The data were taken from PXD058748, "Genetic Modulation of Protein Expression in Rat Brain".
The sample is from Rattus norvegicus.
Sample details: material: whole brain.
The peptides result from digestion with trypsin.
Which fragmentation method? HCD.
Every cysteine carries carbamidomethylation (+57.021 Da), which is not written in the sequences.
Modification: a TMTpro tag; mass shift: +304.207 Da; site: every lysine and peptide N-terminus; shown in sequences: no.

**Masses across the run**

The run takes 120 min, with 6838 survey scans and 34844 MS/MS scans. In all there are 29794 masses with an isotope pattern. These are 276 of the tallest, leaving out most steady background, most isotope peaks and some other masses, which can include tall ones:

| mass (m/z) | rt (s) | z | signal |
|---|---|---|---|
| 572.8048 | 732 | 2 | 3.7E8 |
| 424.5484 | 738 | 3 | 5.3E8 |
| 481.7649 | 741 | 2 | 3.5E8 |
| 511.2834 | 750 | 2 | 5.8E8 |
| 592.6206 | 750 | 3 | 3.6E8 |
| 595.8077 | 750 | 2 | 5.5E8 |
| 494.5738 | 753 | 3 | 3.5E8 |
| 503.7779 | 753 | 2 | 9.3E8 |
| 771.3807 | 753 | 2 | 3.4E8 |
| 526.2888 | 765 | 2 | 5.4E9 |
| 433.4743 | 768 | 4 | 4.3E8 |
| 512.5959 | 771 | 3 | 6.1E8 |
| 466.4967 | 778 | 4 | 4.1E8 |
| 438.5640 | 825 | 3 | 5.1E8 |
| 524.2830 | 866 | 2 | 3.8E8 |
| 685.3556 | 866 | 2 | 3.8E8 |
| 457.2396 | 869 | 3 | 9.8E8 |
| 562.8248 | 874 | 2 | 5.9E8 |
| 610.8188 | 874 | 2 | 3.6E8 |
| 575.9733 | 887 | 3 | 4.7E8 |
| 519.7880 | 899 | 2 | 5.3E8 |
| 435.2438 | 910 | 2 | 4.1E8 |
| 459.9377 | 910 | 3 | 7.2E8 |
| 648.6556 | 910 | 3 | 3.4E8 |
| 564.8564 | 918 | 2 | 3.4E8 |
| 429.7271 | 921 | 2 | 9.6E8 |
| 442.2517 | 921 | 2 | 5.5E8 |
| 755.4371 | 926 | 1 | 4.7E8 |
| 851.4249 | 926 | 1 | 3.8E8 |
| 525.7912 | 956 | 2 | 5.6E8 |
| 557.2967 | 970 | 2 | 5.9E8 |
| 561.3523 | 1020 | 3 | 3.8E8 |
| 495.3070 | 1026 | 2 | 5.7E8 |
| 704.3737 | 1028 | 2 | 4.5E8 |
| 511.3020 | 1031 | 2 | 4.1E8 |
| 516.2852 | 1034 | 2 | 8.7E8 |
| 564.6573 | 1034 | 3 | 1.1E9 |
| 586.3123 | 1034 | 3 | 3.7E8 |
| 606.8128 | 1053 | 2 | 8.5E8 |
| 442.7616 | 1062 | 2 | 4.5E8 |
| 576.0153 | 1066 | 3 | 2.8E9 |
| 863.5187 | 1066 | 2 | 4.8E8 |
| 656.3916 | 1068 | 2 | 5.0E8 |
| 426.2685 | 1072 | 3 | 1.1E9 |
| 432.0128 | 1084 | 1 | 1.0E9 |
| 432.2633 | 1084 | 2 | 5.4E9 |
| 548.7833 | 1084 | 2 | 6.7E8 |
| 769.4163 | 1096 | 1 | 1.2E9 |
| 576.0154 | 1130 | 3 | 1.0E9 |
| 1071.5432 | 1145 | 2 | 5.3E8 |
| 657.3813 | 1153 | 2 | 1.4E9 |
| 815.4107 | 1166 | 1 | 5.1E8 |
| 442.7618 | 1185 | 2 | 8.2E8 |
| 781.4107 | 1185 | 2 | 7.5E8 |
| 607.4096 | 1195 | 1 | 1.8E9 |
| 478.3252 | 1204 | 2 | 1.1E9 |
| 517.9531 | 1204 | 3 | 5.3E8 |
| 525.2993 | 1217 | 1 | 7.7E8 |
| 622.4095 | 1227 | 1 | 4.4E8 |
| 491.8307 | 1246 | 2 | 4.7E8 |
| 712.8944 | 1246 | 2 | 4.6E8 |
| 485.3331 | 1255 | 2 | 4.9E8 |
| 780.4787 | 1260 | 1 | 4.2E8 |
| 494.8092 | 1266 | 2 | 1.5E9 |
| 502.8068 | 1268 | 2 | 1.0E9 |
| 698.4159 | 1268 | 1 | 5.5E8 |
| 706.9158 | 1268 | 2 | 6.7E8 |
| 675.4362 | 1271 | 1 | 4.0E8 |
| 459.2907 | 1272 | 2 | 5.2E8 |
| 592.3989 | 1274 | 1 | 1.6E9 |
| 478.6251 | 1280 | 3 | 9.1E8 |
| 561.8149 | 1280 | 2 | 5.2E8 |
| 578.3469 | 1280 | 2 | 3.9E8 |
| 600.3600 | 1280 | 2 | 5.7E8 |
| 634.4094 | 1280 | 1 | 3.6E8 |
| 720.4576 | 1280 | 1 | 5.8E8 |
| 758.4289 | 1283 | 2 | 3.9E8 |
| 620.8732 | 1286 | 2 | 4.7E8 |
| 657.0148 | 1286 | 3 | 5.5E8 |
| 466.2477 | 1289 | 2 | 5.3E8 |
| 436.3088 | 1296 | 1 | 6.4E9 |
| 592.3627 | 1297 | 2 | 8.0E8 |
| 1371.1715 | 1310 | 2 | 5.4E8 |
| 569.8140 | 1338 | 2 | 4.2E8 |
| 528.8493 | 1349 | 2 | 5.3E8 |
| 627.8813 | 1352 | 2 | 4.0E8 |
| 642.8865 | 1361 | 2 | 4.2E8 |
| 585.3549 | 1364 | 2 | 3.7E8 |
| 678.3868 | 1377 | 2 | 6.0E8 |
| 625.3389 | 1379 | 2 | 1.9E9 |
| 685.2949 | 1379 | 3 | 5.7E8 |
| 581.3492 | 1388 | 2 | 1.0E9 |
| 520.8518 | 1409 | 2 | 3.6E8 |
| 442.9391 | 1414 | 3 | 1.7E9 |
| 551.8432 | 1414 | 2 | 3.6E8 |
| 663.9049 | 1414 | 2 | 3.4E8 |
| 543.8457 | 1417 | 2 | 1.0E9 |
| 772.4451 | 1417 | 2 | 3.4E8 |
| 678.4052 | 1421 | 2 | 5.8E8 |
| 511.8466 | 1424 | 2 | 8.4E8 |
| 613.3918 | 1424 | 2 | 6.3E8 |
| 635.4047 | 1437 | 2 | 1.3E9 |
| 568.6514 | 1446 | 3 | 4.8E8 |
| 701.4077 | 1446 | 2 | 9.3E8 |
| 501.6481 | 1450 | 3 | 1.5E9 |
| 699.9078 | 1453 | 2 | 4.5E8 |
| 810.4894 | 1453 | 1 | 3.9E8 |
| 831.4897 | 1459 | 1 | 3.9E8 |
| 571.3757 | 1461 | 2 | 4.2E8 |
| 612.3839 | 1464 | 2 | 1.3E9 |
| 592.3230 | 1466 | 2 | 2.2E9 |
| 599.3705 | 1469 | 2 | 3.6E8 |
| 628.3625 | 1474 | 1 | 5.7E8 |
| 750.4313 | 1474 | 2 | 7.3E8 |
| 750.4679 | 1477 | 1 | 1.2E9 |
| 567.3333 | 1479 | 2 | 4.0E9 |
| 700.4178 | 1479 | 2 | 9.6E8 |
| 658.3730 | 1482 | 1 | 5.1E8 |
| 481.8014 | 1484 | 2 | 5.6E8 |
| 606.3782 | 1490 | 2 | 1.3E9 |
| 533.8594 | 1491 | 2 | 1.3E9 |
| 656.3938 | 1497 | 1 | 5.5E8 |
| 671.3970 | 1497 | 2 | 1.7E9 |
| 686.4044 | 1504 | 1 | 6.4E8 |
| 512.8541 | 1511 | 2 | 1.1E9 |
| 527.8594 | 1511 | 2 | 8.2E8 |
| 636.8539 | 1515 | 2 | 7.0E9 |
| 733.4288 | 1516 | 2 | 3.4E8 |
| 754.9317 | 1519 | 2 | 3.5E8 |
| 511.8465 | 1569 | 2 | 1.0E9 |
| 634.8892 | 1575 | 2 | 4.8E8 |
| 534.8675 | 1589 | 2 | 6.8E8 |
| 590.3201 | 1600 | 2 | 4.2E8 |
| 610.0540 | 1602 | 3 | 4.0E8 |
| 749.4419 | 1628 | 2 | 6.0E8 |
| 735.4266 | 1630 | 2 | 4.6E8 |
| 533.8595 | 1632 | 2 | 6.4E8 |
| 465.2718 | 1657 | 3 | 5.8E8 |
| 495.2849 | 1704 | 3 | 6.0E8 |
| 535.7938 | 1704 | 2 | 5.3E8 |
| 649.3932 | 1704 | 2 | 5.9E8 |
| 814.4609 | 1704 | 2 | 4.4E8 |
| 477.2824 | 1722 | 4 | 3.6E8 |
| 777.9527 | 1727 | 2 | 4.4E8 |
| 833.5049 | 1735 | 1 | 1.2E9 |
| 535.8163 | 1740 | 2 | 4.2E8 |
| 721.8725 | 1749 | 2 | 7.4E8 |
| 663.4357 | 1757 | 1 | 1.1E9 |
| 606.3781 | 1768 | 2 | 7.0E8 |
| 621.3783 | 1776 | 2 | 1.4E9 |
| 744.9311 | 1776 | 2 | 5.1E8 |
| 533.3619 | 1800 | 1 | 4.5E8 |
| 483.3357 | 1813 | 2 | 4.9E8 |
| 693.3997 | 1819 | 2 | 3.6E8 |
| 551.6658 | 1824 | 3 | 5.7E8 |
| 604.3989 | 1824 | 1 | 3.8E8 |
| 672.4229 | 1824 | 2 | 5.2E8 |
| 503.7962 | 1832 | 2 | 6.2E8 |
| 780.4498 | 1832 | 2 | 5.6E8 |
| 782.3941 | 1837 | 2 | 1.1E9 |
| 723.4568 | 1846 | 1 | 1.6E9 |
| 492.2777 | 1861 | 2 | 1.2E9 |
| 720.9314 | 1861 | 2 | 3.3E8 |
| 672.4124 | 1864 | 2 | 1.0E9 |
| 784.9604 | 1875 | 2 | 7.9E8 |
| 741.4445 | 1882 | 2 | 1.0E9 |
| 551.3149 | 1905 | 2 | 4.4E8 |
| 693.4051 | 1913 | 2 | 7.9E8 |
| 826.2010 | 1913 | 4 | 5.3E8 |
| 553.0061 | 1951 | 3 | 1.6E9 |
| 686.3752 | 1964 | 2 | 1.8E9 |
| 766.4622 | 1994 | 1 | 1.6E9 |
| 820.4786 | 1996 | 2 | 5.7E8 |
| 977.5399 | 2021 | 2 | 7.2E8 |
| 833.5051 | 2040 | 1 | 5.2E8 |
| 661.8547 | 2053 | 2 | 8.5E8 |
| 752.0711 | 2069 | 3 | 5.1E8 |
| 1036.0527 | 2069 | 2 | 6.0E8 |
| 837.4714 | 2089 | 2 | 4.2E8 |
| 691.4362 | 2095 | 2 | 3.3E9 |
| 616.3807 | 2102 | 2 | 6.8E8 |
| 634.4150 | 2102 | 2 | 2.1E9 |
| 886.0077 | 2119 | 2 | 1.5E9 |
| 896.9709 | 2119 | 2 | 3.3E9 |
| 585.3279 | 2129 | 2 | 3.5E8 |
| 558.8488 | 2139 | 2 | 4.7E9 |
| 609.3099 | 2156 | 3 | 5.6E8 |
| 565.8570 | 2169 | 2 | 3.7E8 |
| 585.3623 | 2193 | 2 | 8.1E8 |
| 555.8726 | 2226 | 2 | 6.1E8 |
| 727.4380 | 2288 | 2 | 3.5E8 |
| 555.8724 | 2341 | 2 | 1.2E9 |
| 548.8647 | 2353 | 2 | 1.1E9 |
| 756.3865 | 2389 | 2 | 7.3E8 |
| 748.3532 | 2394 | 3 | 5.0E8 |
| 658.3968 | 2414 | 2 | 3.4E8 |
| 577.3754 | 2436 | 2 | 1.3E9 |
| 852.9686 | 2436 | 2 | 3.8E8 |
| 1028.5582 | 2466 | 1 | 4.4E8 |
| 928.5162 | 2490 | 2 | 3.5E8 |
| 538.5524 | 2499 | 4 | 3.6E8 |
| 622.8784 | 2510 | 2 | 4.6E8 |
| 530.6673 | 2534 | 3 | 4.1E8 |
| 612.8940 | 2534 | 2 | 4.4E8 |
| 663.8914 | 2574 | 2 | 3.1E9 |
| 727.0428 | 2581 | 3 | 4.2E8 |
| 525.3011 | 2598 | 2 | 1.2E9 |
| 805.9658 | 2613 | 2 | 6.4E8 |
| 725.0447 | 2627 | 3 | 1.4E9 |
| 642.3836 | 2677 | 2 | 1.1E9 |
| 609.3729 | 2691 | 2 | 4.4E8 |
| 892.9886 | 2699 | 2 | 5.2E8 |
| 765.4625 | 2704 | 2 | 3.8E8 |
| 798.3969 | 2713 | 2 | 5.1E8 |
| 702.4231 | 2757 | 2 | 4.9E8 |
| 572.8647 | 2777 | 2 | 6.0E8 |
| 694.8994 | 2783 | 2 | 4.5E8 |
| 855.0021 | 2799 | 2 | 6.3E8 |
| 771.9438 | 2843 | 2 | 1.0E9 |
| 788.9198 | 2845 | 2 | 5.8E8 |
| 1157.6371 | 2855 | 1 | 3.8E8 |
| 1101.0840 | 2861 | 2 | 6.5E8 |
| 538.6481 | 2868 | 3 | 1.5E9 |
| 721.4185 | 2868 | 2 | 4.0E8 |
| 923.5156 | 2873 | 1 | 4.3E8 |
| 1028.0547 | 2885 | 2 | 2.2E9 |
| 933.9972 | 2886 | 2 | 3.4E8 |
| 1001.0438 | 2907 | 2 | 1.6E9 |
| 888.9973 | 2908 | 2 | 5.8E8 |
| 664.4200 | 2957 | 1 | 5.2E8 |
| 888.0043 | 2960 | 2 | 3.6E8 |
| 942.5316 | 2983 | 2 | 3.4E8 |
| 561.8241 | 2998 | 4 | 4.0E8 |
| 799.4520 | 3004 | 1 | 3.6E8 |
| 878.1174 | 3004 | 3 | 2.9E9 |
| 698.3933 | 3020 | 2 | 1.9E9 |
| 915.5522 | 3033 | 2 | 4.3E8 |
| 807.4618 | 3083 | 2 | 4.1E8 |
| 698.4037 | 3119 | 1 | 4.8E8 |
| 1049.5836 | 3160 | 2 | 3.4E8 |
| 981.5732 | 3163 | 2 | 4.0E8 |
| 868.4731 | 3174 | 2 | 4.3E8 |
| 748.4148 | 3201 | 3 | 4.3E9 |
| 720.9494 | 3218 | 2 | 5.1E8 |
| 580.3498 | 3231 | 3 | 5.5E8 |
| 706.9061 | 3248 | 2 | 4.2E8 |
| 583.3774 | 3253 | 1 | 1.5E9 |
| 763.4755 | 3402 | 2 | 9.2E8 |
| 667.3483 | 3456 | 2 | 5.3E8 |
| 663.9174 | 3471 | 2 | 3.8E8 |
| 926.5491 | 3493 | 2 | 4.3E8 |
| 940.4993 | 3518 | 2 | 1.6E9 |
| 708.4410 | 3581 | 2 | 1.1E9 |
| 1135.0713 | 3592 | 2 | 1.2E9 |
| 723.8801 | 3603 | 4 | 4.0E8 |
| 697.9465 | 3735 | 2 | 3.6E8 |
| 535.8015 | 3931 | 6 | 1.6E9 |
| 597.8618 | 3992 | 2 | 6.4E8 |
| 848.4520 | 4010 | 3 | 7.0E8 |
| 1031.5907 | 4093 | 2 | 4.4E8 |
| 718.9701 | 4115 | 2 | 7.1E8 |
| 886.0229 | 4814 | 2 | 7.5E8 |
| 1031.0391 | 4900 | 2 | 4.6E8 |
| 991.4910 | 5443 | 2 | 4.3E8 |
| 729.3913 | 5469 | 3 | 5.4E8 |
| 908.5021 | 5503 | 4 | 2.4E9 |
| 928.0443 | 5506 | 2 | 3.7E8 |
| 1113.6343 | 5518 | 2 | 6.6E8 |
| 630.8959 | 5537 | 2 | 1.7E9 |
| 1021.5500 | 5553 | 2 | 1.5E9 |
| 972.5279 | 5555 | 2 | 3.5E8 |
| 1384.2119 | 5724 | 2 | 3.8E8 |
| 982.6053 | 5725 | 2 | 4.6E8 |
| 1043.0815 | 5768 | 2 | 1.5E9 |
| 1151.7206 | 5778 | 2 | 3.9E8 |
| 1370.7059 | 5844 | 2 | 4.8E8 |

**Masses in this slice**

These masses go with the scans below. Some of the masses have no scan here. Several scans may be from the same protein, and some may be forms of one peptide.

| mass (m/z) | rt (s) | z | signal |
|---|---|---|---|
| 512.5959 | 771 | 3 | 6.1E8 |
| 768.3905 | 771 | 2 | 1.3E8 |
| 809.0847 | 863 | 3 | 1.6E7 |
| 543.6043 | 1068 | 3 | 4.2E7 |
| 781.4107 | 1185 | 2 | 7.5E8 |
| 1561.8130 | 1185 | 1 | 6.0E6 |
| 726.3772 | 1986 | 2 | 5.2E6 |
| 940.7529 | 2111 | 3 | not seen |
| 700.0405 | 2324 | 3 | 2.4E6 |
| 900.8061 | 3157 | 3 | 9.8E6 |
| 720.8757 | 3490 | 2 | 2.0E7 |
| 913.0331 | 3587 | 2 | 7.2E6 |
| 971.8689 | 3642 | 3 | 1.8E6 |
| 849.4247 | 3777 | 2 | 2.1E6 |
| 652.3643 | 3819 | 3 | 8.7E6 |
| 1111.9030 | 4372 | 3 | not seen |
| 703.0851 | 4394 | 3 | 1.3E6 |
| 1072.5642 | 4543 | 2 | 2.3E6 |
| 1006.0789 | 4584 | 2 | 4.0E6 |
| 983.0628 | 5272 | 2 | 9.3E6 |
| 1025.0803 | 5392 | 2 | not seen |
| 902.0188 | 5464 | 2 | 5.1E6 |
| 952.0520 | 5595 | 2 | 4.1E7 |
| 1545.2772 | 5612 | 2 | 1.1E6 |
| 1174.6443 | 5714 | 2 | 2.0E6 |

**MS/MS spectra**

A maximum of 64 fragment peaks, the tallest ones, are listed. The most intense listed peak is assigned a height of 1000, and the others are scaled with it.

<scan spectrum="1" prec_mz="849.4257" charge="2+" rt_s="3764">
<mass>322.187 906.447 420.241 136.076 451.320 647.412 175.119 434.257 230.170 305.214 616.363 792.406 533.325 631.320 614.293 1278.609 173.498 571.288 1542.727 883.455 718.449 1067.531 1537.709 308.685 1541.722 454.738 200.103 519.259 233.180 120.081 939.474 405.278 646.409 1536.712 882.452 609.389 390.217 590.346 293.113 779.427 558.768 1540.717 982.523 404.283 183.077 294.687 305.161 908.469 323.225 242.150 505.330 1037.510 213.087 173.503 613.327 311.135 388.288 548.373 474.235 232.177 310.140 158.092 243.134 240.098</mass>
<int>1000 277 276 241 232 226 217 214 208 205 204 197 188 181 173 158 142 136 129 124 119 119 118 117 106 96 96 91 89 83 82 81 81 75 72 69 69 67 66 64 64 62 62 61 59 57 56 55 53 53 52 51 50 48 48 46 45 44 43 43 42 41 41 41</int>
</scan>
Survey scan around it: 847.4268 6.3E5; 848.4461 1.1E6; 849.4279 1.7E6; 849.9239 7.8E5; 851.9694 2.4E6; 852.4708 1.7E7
Likeliest peptide: DLGSDFQPPDFR
Certainty: confident
Also possible: n/a
Source protein: Microtubule crosslinking factor 2 (Mtcl2, A0A8I5ZZ05)
Peak annotations: y2 322.187, y7 906.447, b1 420.241, y1 175.119, whole tag 305.214, b5 792.406, b2 533.325, y5 631.320, y5-NH3 614.293, y11 1278.609, b7 1067.531, Imm-F 120.081, b6 939.474, b3 590.346, y2-NH3 305.161, a2 505.330, internal-PD 213.087, internal-PPD 310.140, y1-NH3 158.092

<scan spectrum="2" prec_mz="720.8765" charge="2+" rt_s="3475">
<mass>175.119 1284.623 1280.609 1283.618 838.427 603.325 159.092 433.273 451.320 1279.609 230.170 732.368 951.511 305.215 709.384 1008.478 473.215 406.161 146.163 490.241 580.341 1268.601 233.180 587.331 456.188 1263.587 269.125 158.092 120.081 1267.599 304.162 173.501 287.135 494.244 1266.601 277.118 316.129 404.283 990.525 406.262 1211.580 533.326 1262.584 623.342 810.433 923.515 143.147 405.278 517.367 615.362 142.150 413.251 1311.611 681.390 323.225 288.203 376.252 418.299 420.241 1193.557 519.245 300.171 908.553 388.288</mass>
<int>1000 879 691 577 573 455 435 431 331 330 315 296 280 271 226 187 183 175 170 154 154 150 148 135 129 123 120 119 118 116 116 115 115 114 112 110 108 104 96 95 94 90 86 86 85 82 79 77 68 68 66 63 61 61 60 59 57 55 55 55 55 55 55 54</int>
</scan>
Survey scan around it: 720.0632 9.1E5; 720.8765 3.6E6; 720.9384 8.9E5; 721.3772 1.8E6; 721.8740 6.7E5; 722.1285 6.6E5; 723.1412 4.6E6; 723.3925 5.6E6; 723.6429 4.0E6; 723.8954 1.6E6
Likeliest peptide: QFEEIWER
Certainty: confident
Also possible: n/a
Source protein: Unconventional myosin-VI (Myo6, A0A8I6ACM8)
Peak annotations: y1 175.119, b4 838.427, y4 603.325, Imm-W 159.092, b1 433.273, y5 732.368, b5 951.511, whole tag 305.215, b3 709.384, y7 1008.478, y3-NH3 473.215, internal-FEE 406.161, y3 490.241, b2 580.341, y1-NH3 158.092, Imm-F 120.081, y2 304.162, y2-NH3 287.135, internal-FE 277.118, internal-WE 316.129, a4 810.433, a5 923.515, a1 405.278, a3 681.390, internal-FEEI 519.245, internal-IW 300.171

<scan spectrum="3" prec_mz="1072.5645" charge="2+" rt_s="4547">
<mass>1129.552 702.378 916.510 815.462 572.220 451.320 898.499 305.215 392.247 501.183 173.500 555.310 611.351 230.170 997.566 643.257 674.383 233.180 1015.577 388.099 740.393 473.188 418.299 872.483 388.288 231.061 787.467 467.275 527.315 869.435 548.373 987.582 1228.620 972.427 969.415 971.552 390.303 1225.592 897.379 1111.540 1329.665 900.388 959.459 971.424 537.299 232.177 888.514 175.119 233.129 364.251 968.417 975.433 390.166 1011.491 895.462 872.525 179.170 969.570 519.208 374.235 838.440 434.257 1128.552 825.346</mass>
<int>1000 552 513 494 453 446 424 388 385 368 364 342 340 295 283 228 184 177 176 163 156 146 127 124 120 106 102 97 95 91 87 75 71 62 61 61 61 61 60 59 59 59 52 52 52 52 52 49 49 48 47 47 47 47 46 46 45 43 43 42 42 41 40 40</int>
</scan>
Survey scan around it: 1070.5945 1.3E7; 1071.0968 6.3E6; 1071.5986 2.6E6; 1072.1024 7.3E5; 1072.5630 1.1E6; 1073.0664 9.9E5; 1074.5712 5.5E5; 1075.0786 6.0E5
Likeliest peptide: SYFLTVPYEECK
Certainty: confident
Also possible: n/a
Source protein: Nicotinamide riboside kinase 1 (Nmrk1, Q6AY91)
Peak annotations: y6 1129.552, b3 702.378, b5 916.510, b4 815.462, y1 451.320, b5-H2O 898.499, whole tag 305.215, b1 392.247, b2 555.310, y2 611.351, b6-H2O 997.566, a3 674.383, b6 1015.577, y3 740.393, a4 787.467, a2 527.315, y4 869.435, a6 987.582, y7 1228.620, y6-H2O 1111.540, y8 1329.665, b2-H2O 537.299, a5 888.514, a1 364.251, internal-PYE 390.166, internal-PYEE 519.208

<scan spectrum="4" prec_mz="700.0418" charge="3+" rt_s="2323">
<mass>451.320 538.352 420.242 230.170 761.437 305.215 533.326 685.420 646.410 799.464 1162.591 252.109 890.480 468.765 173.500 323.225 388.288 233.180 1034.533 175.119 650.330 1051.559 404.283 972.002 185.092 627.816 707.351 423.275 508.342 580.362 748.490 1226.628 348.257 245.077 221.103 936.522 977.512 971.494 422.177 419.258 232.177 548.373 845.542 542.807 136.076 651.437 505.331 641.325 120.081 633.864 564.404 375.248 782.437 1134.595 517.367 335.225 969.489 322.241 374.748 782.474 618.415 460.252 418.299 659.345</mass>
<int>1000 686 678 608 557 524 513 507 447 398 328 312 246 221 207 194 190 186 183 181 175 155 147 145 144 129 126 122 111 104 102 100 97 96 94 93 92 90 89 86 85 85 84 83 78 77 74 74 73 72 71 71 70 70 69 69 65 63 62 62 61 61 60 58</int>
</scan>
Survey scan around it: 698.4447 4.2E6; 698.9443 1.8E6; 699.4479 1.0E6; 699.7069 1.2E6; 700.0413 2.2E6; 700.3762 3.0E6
Likeliest peptide: DIIDESGQHNFSK
Certainty: confident
Also possible: n/a
Source protein: Ryanodine receptor 3 (Ryr3, A0ABK0LPH6)
Peak annotations: y1 451.320, y2 538.352, b1 420.242, b4 761.437, whole tag 305.215, b2 533.326, y3 685.420, b3 646.410, y4 799.464, b8 1162.591, internal-HN 252.109, b5 890.480, y5++ 468.765, b7 1034.533, b9++ 650.330, b10++ 707.351, internal-DE 245.077, y5 936.522, b6 977.512, a2 505.331, b9-H2O++ 641.325, Imm-F 120.081, y4-NH3 782.437, a8 1134.595, a3 618.415, y5-NH3++ 460.252

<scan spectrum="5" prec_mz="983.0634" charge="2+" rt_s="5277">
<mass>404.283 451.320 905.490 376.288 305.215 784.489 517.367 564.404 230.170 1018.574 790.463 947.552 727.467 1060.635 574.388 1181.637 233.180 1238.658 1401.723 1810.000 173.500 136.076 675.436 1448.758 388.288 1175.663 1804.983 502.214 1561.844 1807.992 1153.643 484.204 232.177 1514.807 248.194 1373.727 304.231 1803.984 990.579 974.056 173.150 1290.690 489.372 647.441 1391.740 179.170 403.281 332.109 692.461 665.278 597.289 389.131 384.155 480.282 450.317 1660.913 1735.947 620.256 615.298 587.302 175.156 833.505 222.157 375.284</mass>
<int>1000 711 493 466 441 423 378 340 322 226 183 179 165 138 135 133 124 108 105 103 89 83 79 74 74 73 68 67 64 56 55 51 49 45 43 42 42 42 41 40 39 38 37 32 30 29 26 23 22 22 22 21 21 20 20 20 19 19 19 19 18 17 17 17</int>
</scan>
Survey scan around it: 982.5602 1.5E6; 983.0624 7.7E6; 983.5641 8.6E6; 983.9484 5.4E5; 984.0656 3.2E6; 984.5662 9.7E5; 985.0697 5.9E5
Likeliest peptide: VLGTDDLYGYLK
Certainty: confident
Also possible: n/a
Source protein: Casein kinase II subunit alpha (Csnk2a2, F7FH41)
Peak annotations: b1 404.283, y1 451.320, b6 905.490, a1 376.288, whole tag 305.215, y4 784.489, b2 517.367, y2 564.404, b7 1018.574, b5 790.463, y5 947.552, y3 727.467, y6 1060.635, b3 574.388, b8 1181.637, b9 1238.658, b10 1401.723, Imm-Y 136.076, b4 675.436, y10 1448.758, y7 1175.663, y11 1561.844, a8 1153.643, b11 1514.807, y9-H2O 1373.727, a7 990.579, p-H2O++ 974.056, y8 1290.690, a2 489.372, a4 647.441, y9 1391.740, internal-TDD 332.109, internal-GTDD 389.131, internal-YGY 384.155

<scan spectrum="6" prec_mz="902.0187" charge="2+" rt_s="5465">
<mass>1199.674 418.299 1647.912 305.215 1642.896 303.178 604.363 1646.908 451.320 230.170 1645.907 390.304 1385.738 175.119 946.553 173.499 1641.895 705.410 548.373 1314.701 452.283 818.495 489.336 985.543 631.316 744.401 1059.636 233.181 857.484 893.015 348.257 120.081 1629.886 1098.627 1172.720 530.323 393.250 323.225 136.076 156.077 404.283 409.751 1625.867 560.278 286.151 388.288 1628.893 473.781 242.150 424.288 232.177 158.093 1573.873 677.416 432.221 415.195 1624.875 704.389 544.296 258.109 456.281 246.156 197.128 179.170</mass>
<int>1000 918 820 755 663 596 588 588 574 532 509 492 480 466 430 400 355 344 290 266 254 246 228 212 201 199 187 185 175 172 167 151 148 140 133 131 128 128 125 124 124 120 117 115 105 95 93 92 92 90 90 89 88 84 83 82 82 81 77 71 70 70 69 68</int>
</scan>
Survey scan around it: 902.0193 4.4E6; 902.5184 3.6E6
Likeliest peptide: LADTLQILAQEGAR
Certainty: confident
Also possible: n/a
Source protein: Glutathione hydrolase 1 proenzyme (Ggt1, P07314)
Peak annotations: y11 1199.674, b1 418.299, whole tag 305.215, y3 303.178, b3 604.363, a1 390.304, y13 1385.738, y1 175.119, b6 946.553, b4 705.410, y12 1314.701, b5 818.495, b2 489.336, y9 985.543, y6 631.316, y7 744.401, b7 1059.636, y8 857.484, p-H2O++ 893.015, y10 1098.627, b8 1172.720, y5 560.278, y3-NH3 286.151, internal-LQ 242.150, y1-NH3 158.093, a4 677.416, y4 432.221, y4-NH3 415.195, internal-QE 258.109, internal-TLQI 456.281, y2 246.156

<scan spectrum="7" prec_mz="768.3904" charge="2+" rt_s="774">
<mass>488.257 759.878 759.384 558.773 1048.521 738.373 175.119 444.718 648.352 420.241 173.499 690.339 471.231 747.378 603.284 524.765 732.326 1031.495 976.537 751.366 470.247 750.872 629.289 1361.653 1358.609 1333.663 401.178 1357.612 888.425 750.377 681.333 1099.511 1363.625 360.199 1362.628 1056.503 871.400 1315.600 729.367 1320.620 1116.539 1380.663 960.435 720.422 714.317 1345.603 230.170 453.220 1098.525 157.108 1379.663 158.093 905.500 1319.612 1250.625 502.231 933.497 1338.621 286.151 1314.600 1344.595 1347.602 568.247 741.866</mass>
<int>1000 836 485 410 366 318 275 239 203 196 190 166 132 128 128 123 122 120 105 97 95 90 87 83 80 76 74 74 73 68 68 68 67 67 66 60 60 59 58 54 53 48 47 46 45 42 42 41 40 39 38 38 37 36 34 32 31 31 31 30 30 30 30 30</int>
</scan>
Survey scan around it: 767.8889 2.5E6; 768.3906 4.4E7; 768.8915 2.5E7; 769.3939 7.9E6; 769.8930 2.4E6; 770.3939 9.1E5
Likeliest peptide: DLDREDQGQR
Certainty: confident
Also possible: n/a
Source protein: Microtubule-associated protein 1A (Map1a, P34926)
Peak annotations: y4 488.257, p-NH3++ 759.878, p-H2O++ 759.384, y9++ 558.773, b6 1048.521, y1 175.119, y7++ 444.718, b3 648.352, b1 420.241, y4-NH3 471.231, y5 603.284, b6++ 524.765, y6 732.326, b6-NH3 1031.495, y4-H2O 470.247, b9 1361.653, a9 1333.663, internal-DRE 401.178, y7 888.425, b9++ 681.333, y9-NH3 1099.511, y3 360.199, y7-NH3 871.400, y9 1116.539, y6-H2O 714.317, y9-H2O 1098.525, y1-H2O 157.108, y1-NH3 158.093, a5 905.500, y8++ 502.231, b5 933.497, y2-NH3 286.151

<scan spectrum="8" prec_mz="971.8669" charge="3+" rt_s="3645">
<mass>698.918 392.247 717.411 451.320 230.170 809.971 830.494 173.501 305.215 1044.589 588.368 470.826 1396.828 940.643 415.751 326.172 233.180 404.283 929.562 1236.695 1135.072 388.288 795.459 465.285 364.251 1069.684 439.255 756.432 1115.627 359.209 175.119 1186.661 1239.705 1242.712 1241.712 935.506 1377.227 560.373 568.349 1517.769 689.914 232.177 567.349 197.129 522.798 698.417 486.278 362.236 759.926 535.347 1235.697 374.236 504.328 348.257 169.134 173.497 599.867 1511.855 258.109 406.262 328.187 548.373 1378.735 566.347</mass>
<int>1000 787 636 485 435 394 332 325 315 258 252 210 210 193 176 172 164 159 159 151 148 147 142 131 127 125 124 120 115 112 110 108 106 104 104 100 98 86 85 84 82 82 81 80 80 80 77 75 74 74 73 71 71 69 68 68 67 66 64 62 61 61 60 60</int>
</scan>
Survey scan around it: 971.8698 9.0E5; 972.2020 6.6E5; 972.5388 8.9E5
Likeliest peptide: SPVELVDAASEDPTEEGKK
Certainty: confident
Also possible: n/a
Source protein: Activating transcription factor 7 interacting protein (Atf7ip, A0A8I5ZNS2)
Peak annotations: y7++ 698.918, b1 392.247, b4 717.411, y1 451.320, b5 830.494, whole tag 305.215, b7 1044.589, b3 588.368, y3++ 470.826, y7 1396.828, y3 940.643, internal-PVE 326.172, b6 929.562, a1 364.251, y4 1069.684, internal-PVEL 439.255, y8++ 756.432, b8 1115.627, b9 1186.661, y12++ 935.506, a3 560.373, b12 1517.769, y7-H2O++ 689.914, internal-PV 197.129, y4++ 535.347, internal-PV-CO 169.134, y5++ 599.867, y8 1511.855, internal-DAA 258.109, internal-LVD 328.187

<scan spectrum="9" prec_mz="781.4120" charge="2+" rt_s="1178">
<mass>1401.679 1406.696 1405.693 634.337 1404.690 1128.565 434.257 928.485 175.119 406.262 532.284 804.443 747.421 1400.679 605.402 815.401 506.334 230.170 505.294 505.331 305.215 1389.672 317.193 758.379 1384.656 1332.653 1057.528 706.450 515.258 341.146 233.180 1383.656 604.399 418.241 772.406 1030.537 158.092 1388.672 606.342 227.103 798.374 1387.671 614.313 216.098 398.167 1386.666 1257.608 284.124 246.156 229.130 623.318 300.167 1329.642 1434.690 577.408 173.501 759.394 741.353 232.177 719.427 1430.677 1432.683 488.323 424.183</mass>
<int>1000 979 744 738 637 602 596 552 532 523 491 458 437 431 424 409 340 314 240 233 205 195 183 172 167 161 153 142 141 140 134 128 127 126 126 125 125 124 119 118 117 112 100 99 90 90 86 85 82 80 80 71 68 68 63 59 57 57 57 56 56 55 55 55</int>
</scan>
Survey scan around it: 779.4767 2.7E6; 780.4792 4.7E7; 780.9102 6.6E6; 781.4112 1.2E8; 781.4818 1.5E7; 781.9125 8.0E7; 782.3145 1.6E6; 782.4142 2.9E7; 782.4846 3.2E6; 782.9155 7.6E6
Likeliest peptide: EAELGPENTAAR
Certainty: confident
Also possible: n/a
Source protein: Microtubule-associated protein 1A (Map1a, P34926)
Peak annotations: b3 634.337, y11 1128.565, b1 434.257, y9 928.485, y1 175.119, a1 406.262, y5 532.284, b5 804.443, b4 747.421, y8 815.401, b2 505.294, whole tag 305.215, y3 317.193, y7 758.379, y10 1057.528, y5-NH3 515.258, internal-PEN 341.146, y4 418.241, p-H2O++ 772.406, b7 1030.537, y1-NH3 158.092, a3 606.342, internal-PE 227.103, y8-NH3 798.374, internal-NT 216.098, internal-GPEN 398.167, internal-GPE 284.124, y2 246.156, y2-NH3 229.130, y3-NH3 300.167, y7-NH3 741.353, a4 719.427

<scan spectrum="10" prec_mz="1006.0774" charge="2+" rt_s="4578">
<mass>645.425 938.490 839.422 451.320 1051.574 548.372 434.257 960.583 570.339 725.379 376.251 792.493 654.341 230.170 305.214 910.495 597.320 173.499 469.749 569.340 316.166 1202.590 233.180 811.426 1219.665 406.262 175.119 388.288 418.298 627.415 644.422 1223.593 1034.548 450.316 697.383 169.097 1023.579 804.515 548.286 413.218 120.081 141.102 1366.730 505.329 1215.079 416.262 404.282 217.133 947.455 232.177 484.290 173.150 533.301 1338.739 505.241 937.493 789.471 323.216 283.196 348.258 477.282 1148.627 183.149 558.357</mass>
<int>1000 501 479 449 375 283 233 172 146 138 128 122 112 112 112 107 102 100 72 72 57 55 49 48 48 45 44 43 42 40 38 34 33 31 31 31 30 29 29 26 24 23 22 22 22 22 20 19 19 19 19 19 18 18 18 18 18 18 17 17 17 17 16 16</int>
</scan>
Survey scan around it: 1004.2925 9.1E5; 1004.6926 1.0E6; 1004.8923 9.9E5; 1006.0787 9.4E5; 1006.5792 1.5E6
Likeliest peptide: EYGANVLPAFPPK
Certainty: confident
Also possible: n/a
Source protein: Sorting nexin-17 (Snx17, Q6AYS6)
Peak annotations: y3 645.425, b6 938.490, b5 839.422, y1 451.320, b7 1051.574, y2 548.372, b1 434.257, y6 960.583, b4 725.379, y4 792.493, b3 654.341, whole tag 305.214, a6 910.495, b2 597.320, internal-PAF 316.166, a5 811.426, b9 1219.665, a1 406.262, y3-H2O 627.415, b7-NH3 1034.548, a4 697.383, internal-PA 169.097, a7 1023.579, internal-PAFP 413.218, Imm-F 120.081, internal-PA-CO 141.102, b10 1366.730, a10 1338.739, b8 1148.627

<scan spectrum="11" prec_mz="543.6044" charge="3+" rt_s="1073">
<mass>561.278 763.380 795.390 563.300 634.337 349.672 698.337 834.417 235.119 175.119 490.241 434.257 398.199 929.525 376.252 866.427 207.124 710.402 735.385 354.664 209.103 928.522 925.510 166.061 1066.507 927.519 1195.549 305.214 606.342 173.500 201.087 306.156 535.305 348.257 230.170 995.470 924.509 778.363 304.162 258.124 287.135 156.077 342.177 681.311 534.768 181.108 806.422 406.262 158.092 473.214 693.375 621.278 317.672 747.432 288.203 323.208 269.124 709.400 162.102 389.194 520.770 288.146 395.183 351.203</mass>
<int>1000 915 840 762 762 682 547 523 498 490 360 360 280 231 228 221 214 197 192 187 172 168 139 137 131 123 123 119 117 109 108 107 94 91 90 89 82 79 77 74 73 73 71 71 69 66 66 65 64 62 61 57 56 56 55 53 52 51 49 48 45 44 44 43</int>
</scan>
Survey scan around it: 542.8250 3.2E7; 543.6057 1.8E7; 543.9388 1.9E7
Likeliest peptide: EEAEAPHAWER
Certainty: confident
Also possible: n/a
Source protein: Microtubule-associated protein 1A (Map1a, P34926)
Peak annotations: y4 561.278, b4 763.380, y6 795.390, b2 563.300, b3 634.337, y5++ 349.672, y5 698.337, b5 834.417, internal-PH 235.119, y1 175.119, y3 490.241, b1 434.257, y6++ 398.199, y7 866.427, internal-PH-CO 207.124, a4 735.385, internal-HA 209.103, y9 1066.507, y10 1195.549, whole tag 305.214, a3 606.342, internal-EA 201.087, internal-APH 306.156, a2 535.305, y8 995.470, y6-NH3 778.363, y2 304.162, internal-AW 258.124, y2-NH3 287.135, y5-NH3 681.311, b7++ 534.768, internal-HA-CO 181.108, a5 806.422, a1 406.262, y1-NH3 158.092, y3-NH3 473.214, internal-PHAWE 621.278, y6-H2O++ 389.194, internal-HAW 395.183

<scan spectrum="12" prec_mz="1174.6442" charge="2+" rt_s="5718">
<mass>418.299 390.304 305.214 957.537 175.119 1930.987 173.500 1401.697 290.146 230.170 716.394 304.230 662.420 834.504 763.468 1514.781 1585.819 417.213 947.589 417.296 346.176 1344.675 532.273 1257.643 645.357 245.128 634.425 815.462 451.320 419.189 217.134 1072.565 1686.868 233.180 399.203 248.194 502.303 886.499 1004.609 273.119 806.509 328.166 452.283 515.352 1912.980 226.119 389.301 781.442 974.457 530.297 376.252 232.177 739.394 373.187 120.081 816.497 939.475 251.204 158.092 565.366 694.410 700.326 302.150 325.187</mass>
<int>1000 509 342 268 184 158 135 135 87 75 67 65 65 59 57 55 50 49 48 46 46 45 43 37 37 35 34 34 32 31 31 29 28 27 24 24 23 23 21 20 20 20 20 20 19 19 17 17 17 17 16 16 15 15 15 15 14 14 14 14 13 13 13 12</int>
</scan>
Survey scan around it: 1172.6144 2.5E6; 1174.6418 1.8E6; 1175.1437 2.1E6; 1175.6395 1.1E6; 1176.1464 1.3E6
Likeliest peptide: LPFTALGSGQDAAVALLEDR
Certainty: confident
Also possible: n/a
Source protein: Proteasome subunit beta type-10 (Psmb10, Q4KM35)
Peak annotations: b1 418.299, a1 390.304, whole tag 305.214, y9 957.537, y1 175.119, y19 1930.987, y14 1401.697, y2 290.146, y6 716.394, b3 662.420, b5 834.504, b4 763.468, y15 1514.781, y16 1585.819, internal-PFTA 417.213, b6 947.589, internal-PFT 346.176, y13 1344.675, y4 532.273, y12 1257.643, y5 645.357, internal-PF 245.128, a3 634.425, y7 815.462, y3 419.189, internal-PF-CO 217.134, y10 1072.565, y17 1686.868, y8 886.499, b7 1004.609, y2-NH3 273.119, a5 806.509, internal-PFT-H2O 328.166, b2 515.352, y19-H2O 1912.980, internal-PFTAL 530.297, Imm-F 120.081, b5-H2O 816.497, y1-NH3 158.092

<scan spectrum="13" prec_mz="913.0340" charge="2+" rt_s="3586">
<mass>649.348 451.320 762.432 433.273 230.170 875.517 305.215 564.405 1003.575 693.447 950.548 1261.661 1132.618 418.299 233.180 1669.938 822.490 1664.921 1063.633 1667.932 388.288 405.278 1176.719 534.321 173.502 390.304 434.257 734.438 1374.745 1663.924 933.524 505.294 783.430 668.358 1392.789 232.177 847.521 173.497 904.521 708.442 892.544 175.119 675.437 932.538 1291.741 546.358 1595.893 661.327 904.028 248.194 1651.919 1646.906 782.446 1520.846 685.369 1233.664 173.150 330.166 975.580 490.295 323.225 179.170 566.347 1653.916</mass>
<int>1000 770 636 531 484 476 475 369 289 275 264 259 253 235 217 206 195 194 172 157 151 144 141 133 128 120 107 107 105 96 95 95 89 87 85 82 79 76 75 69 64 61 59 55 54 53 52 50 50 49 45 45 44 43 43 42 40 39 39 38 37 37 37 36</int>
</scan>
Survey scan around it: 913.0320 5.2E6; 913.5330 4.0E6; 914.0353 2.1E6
Likeliest peptide: QTDLLQEELK
Certainty: confident
Also possible: n/a
Source protein: LHFPL tetraspan subfamily member 4 protein (Lhfpl4, Q7TSY2)
Peak annotations: b3 649.348, y1 451.320, b4 762.432, b1 433.273, b5 875.517, whole tag 305.215, y2 564.405, b6 1003.575, y3 693.447, y5 950.548, b8 1261.661, b7 1132.618, y4 822.490, y6 1063.633, a1 405.278, y7 1176.719, b2 534.321, a4 734.438, b9 1374.745, y5-NH3 933.524, y9 1392.789, a5 847.521, p-NH3++ 904.521, y3-H2O 675.437, y5-H2O 932.538, y8 1291.741, p-H2O++ 904.028, a8 1233.664, internal-TDL 330.166, a6 975.580

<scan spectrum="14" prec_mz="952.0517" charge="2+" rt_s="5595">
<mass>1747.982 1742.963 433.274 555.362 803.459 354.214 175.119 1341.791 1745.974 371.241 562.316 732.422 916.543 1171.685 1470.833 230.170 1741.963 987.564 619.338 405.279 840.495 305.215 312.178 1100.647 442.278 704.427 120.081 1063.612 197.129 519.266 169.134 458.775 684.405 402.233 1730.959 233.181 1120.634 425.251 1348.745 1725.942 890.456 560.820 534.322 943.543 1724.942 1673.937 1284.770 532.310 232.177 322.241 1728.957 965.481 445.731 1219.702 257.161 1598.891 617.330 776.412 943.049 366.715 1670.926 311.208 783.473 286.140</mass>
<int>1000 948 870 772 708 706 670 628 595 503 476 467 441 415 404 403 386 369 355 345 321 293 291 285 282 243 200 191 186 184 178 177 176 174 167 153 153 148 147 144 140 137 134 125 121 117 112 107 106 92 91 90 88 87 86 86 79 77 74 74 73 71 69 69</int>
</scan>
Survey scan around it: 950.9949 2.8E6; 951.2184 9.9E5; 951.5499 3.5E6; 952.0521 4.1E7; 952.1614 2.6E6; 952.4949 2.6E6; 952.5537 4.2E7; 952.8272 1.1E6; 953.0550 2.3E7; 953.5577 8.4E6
Likeliest peptide: QEGLALFGVELAPVR
Certainty: confident
Also possible: n/a
Source protein: Pre-B-cell leukemia transcription factor-interacting protein 1 (Pbxip1, A2VD12)
Peak annotations: b1 433.274, y5 555.362, b5 803.459, y3-NH3 354.214, y1 175.119, y13 1341.791, y3 371.241, b2 562.316, b4 732.422, b6 916.543, y11 1171.685, y14 1470.833, y9 987.564, b3 619.338, a1 405.279, y8 840.495, whole tag 305.215, y10 1100.647, y4 442.278, a4 704.427, Imm-F 120.081, b7 1063.612, internal-PV 197.129, internal-PV-CO 169.134, y6 684.405, b8 1120.634, y4-NH3 425.251, b10 1348.745, a2 534.322, p-NH3++ 943.543, y12 1284.770, b9 1219.702, y2-NH3 257.161, p-H2O++ 943.049, y7 783.473, internal-GVE 286.140

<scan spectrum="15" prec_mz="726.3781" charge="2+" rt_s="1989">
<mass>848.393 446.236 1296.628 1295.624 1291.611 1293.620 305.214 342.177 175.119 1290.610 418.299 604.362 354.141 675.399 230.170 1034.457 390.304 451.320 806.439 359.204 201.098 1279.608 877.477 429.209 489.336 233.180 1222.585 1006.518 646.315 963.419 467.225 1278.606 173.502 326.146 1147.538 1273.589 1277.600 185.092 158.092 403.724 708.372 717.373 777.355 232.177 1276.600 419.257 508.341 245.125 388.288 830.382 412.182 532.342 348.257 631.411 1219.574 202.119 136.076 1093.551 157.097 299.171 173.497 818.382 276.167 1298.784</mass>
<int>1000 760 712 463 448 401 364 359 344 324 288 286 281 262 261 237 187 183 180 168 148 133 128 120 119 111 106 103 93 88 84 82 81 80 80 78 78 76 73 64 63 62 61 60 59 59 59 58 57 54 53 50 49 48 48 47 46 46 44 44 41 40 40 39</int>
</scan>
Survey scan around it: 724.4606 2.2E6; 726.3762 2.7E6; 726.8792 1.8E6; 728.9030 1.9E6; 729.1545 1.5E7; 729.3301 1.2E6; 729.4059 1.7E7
Likeliest peptide: LADAMAESPSR
Certainty: confident
Also possible: n/a
Source protein: BCAS3 microtubule associated cell migration factor (Bcas3, A0A8I6GK77)
Peak annotations: y8 848.393, y4 446.236, whole tag 305.214, y3-NH3 342.177, y1 175.119, b1 418.299, b3 604.362, b4 675.399, y10 1034.457, a1 390.304, b5 806.439, y3 359.204, b6 877.477, y4-NH3 429.209, b2 489.336, b7 1006.518, y6 646.315, y9 963.419, internal-SP 185.092, y1-NH3 158.092, p-H2O++ 717.373, y7 777.355, y2-NH3 245.125, y8-H2O 830.382, b8 1093.551, internal-SP-CO 157.097

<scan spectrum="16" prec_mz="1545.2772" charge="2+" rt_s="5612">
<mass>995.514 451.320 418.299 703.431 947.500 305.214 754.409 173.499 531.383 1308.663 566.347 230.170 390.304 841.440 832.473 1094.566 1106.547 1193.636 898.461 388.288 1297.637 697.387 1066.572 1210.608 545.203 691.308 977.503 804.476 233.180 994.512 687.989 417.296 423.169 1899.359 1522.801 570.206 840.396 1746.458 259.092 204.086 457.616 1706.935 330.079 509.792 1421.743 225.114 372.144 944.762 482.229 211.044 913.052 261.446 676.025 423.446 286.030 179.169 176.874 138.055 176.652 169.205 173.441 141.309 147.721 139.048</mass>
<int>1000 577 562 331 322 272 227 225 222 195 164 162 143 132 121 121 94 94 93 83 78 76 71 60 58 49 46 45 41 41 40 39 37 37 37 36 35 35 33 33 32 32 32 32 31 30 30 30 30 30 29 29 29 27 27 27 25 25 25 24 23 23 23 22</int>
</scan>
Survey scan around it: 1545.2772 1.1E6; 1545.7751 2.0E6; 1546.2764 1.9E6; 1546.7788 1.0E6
Likeliest peptide: LLGDEDFVDLEELSSQPGSGMDK
Certainty: confident
Also possible: n/a
Source protein: Nuclear receptor coactivator 7 (Ncoa7, F1LWN1)
Peak annotations: y7 995.514, y1 451.320, b1 418.299, b4 703.431, b6 947.500, whole tag 305.214, y4 754.409, b2 531.383, b9 1308.663, y2 566.347, a1 390.304, y5 841.440, b5 832.473, b7 1094.566, y8-NH3 1106.547, b8 1193.636, y6 898.461, y10 1297.637, y3 697.387, a7 1066.572, y9 1210.608, internal-PGSGMD 545.203, y7-H2O 977.503, a5 804.476, internal-EE 259.092, b10 1421.743

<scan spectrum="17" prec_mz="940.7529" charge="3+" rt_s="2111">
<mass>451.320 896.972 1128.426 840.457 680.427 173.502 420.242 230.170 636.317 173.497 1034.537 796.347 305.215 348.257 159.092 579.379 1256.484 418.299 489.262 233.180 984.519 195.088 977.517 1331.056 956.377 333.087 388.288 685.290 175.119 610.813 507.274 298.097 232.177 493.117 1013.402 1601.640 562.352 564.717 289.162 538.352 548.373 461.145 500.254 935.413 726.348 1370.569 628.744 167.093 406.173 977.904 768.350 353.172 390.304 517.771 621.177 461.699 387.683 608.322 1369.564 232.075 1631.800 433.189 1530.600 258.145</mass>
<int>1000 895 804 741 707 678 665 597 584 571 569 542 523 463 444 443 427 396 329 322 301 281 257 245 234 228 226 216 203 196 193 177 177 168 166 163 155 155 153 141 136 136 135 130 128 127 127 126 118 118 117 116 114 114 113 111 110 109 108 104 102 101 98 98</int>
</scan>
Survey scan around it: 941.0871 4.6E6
Likeliest peptide: DSECCGDQLCAWGHCTQK
Certainty: confident
Also possible: n/a
Source protein: Dickkopf-related protein 3 (Q9ES33)
Peak annotations: y1 451.320, b7 1128.426, y4 840.457, y3 680.427, b1 420.242, b3 636.317, y6 1034.537, b4 796.347, whole tag 305.215, Imm-W 159.092, y2 579.379, b8 1256.484, y5++ 489.262, internal-GH 195.088, y5 977.517, b5 956.377, internal-CGD 333.087, y7++ 610.813, b2 507.274, internal-HC 298.097, internal-CCGD 493.117, b6 1013.402, y2-NH3 562.352, internal-CGDQ 461.145, y9++ 726.348, b9 isotope 1370.569, internal-GH-CO 167.093, a4 768.350, y6++ 517.771, a3 608.322, b9 1369.564, internal-CA 232.075

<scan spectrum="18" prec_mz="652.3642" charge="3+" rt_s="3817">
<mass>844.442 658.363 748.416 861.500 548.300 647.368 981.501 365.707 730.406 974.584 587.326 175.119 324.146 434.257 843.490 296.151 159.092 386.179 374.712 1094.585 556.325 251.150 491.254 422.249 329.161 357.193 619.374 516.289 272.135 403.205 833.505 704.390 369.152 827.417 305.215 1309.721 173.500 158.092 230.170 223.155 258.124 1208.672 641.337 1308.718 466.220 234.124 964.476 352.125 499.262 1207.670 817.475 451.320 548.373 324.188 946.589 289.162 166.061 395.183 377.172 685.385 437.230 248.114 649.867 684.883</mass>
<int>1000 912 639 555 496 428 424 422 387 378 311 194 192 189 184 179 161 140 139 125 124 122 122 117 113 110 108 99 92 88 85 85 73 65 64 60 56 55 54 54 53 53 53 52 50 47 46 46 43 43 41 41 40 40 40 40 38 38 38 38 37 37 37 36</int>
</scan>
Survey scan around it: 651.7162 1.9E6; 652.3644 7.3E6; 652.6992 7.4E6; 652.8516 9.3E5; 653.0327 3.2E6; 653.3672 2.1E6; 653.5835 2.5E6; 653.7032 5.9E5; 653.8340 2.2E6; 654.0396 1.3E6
Likeliest peptide: ENVTLLHWAAINNR
Certainty: confident
Also possible: n/a
Source protein: Palmitoyltransferase (Zdhhc17, A0ABK0LQF3)
Peak annotations: y7 844.442, y6 658.363, b4 748.416, b5 861.500, b2 548.300, b3 647.368, y8 981.501, b4-H2O 730.406, b6 974.584, y5 587.326, y1 175.119, internal-HW 324.146, b1 434.257, b5-H2O 843.490, internal-HW-CO 296.151, Imm-W 159.092, y3-NH3 386.179, y9 1094.585, b7++ 556.325, internal-LH 251.150, y8++ 491.254, internal-WAA 329.161, a3 619.374, y4 516.289, y2-NH3 272.135, y3 403.205, a5 833.505, y12++ 704.390, y7-NH3 827.417, whole tag 305.215, y11 isotope 1309.721, y1-NH3 158.092, internal-LH-CO 223.155, internal-WA 258.124, y10 isotope 1208.672, y6-NH3 641.337, y11 1308.718, internal-HWAA 466.220, y8-NH3 964.476, y4-NH3 499.262, y10 1207.670, a6 946.589, y2 289.162, internal-HWA 395.183, b9++ isotope 685.385, internal-LHW 437.230, b9++ 684.883

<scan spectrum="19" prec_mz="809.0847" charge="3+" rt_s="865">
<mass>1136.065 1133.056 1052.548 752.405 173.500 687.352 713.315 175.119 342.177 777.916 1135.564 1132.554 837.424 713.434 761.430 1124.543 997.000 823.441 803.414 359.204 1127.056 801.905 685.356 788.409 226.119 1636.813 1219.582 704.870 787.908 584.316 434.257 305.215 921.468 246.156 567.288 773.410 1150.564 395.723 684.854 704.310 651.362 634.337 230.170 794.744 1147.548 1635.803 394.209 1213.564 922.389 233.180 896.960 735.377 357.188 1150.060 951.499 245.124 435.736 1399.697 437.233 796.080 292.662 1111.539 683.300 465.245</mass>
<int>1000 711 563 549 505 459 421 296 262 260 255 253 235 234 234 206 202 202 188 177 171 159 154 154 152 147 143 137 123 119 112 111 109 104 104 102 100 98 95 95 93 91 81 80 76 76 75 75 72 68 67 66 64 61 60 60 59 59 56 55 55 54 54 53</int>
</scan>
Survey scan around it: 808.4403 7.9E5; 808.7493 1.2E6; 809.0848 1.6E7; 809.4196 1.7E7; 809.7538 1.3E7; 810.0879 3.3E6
Likeliest peptide: EAERPAAGTADTQAPAPQPSR
Certainty: confident
Also possible: n/a
Source protein: Protein CUSTOS (Custos, Q5I034)
Peak annotations: y10 1052.548, y7 752.405, b11++ 687.352, y1 175.119, y3-NH3 342.177, b14++ 837.424, y8 823.441, p-NH3+++ 803.414, y3 359.204, b13++ 801.905, y17 isotope 1636.813, y5 584.316, b1 434.257, whole tag 305.215, b16++ 921.468, y5-NH3 567.288, b4-NH3 773.410, b4++ 395.723, b3 634.337, y17 1635.803, internal-PAPQ 394.209, y7-NH3 735.377, internal-AER 357.188, y9 951.499, y2-NH3 245.124, b5-NH3++ 435.736, y5++ 292.662

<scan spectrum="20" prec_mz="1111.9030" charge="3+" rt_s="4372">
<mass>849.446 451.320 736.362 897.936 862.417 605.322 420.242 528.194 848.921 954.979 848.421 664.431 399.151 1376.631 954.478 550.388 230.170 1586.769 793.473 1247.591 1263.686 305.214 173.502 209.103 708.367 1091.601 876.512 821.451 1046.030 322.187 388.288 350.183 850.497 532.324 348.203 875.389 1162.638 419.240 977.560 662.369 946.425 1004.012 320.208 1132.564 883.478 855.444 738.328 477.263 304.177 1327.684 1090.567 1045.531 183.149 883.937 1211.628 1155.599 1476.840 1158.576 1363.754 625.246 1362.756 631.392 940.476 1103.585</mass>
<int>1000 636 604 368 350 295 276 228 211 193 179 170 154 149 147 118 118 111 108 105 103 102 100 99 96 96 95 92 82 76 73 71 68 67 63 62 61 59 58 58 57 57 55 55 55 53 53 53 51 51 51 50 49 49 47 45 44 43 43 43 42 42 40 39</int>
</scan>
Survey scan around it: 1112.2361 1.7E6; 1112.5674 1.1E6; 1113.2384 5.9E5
Likeliest peptide: DGQMLPGEDEPLHALVTANTM[Oxidation]ENVK
Certainty: confident
Also possible: n/a
Source protein: Splicing factor 1 (Sf1, F1LM37)
Peak annotations: b5 849.446, y1 451.320, b4 736.362, b14++ 897.936, b13++ 862.417, b3 605.322, b1 420.242, internal-PGEDE 528.194, b15++ isotope 954.979, y3 664.431, internal-PGED 399.151, b10 1376.631, b15++ 954.478, y2 550.388, b12 1586.769, y4 793.473, b9 1247.591, y9-CH4SO 1263.686, whole tag 305.214, internal-HA 209.103, a4 708.367, y7-CH4SO 1091.601, y5-CH4SO 876.512, a5 821.451, b17-NH3++ 1046.030, internal-LHA 322.187, internal-PLHAL 532.324, internal-PLH 348.203, y8-CH4SO 1162.638, internal-PLHA 419.240, y6-CH4SO 977.560, b16++ 1004.012, b8 1132.564, b2 477.263, y9 1327.684, p-CH4SO+++ 1090.567, b17-H2O++ 1045.531, y7 1155.599, y10-CH4SO isotope 1363.754, internal-PGEDEP 625.246, y10-CH4SO 1362.756, internal-PLHALV 631.392

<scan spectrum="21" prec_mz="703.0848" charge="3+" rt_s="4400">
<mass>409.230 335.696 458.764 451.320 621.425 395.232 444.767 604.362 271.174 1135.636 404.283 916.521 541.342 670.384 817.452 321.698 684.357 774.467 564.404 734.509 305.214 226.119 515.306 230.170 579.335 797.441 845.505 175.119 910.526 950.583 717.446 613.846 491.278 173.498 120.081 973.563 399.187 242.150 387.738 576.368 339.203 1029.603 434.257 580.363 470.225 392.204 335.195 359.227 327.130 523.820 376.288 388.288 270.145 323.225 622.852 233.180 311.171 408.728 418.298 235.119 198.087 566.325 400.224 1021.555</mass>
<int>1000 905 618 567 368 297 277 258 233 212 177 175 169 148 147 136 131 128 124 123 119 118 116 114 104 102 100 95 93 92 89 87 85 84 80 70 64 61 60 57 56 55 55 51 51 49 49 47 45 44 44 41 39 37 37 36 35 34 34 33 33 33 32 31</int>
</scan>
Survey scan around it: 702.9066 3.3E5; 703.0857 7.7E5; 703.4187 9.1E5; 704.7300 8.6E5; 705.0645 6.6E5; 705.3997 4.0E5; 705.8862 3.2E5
Likeliest peptide: VHEFVLQSELGIK
Certainty: confident
Also possible: n/a
Source protein: leucine--tRNA ligase (Lars2, A0A8I5ZU78)
Peak annotations: b4++ 409.230, b3++ 335.696, b5++ 458.764, y1 451.320, y3 621.425, b2++ 271.174, b1 404.283, b5 916.521, b2 541.342, b3 670.384, b4 817.452, y2 564.404, y4 734.509, whole tag 305.214, b6++ 515.306, b7++ 579.335, y6 950.583, b8-H2O++ 613.846, Imm-F 120.081, internal-LQ 242.150, b6 1029.603, a1 376.288, b8++ 622.852, b4-H2O++ 400.224

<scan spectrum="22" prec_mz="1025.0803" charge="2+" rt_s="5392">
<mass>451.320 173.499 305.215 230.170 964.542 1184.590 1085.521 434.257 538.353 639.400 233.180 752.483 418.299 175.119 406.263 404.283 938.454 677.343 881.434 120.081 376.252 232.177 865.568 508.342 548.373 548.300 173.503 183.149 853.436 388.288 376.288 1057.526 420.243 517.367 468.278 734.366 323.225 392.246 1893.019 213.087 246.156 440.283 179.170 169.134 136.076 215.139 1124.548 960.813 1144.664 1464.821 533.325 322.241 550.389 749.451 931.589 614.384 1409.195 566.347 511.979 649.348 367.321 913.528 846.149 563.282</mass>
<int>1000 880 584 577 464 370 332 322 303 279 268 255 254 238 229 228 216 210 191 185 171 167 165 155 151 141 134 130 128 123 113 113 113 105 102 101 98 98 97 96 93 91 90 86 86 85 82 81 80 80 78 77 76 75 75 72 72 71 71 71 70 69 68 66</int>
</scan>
Likeliest peptide: ENEGFGFVILTSK
Certainty: confident
Also possible: n/a
Source protein: Membrane-associated guanylate kinase, WW and PDZ domain-containing protein 3 (Magi3, Q9JK71)
Peak annotations: y1 451.320, whole tag 305.215, b8 1184.590, b7 1085.521, b1 434.257, y2 538.353, y3 639.400, y4 752.483, a1 406.263, b6 938.454, b3 677.343, b5 881.434, Imm-F 120.081, y5 865.568, b2 548.300, a5 853.436, a7 1057.526, b4 734.366, a3 649.348

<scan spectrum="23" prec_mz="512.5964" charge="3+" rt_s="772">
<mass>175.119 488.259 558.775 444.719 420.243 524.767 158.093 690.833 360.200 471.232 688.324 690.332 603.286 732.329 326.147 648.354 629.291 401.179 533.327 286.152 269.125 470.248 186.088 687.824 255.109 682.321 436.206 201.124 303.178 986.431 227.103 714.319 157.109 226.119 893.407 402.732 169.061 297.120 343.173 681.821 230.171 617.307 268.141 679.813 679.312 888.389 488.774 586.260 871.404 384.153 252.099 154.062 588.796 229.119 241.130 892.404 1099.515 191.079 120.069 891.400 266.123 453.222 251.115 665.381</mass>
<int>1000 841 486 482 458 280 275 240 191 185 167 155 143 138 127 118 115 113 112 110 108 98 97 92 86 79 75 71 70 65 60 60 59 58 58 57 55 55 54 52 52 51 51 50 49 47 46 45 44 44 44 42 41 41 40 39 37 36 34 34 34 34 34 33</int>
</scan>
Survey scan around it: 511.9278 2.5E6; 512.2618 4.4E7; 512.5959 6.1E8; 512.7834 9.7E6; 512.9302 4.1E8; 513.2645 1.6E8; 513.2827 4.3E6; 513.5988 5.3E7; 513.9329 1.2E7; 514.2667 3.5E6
Same neutral mass as scan 7, at another charge and at about the same time. The peaks in common include scan 7's b6++, y1, y3, y4, y5, y6, y7++ and y9++.
Likeliest peptide: DLDREDQGQR
Certainty: confident
Also possible: n/a
Source protein: Microtubule-associated protein 1A (Map1a, P34926)
Peak annotations: y1 175.119, y4 488.259, y9++ 558.775, y7++ 444.719, b1 420.243, b6++ 524.767, y1-NH3 158.093, y3 360.200, y4-NH3 471.232, y5 603.286, y6 732.329, b3 648.354, internal-DRE 401.179, b2 533.327, y2-NH3 286.152, y4-H2O 470.248, internal-QG 186.088, y7-NH3++ 436.206, internal-LD-CO 201.124, y2 303.178, y8-NH3 986.431, y6-H2O 714.319, y1-H2O 157.109, b4++ 402.732, y3-NH3 343.173, b8++ 617.307, y5-NH3 586.260, y7-NH3 871.404, b7++ 588.796, internal-LD 229.119, y9-NH3 1099.515

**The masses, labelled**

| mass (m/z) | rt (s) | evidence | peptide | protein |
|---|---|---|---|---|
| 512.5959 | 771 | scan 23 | DLDREDQGQR | Map1a |
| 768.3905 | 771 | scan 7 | DLDREDQGQR | Map1a |
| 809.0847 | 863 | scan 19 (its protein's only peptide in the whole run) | EAERPAAGTADTQAPAPQPSR | Custos (rests on one peptide) |
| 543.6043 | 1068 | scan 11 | EEAEAPHAWER | Map1a |
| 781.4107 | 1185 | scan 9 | EAELGPENTAAR | Map1a |
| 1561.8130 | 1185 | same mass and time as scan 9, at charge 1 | EAELGPENTAAR | Map1a |
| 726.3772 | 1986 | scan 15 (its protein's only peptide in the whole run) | LADAMAESPSR | Bcas3 (rests on one peptide) |
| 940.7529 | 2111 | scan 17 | DSECCGDQLCAWGHCTQK | Dickkopf-related protein 3 (Q9ES33) |
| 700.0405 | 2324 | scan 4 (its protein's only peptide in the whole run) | DIIDESGQHNFSK | Ryr3 (rests on one peptide) |
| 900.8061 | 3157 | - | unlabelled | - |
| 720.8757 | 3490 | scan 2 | QFEEIWER | Myo6 |
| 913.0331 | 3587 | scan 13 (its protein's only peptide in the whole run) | QTDLLQEELK | Lhfpl4 (rests on one peptide) |
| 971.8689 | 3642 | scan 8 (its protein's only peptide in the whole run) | SPVELVDAASEDPTEEGKK | Atf7ip (rests on one peptide) |
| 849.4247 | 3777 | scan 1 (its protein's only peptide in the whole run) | DLGSDFQPPDFR | Mtcl2 (rests on one peptide) |
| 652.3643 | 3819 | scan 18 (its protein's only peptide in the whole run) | ENVTLLHWAAINNR | Zdhhc17 (rests on one peptide) |
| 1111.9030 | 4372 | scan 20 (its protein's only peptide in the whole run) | DGQMLPGEDEPLHALVTANTM[Oxidation]ENVK | Sf1 (rests on one peptide) |
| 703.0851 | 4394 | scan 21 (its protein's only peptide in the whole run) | VHEFVLQSELGIK | Lars2 (rests on one peptide) |
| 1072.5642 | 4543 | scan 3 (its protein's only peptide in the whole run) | SYFLTVPYEECK | Nmrk1 (rests on one peptide) |
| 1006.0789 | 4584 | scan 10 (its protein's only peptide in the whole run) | EYGANVLPAFPPK | Snx17 (rests on one peptide) |
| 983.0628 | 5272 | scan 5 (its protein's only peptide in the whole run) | VLGTDDLYGYLK | Csnk2a2 (rests on one peptide) |
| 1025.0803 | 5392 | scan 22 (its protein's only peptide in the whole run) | ENEGFGFVILTSK | Magi3 (rests on one peptide) |
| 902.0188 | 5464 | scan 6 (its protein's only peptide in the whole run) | LADTLQILAQEGAR | Ggt1 (rests on one peptide) |
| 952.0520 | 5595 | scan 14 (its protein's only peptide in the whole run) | QEGLALFGVELAPVR | Pbxip1 (rests on one peptide) |
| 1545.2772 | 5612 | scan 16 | LLGDEDFVDLEELSSQPGSGMDK | Ncoa7 |
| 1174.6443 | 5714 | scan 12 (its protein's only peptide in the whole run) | LPFTALGSGQDAAVALLEDR | Psmb10 (rests on one peptide) |

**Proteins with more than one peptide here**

- Scans 7, 9, 11 and 23: 3 peptides of Microtubule-associated protein 1A (Map1a, P34926). These scans cover residues 629-640, 1402-1411 and 2355-2365 of its 2774 residues.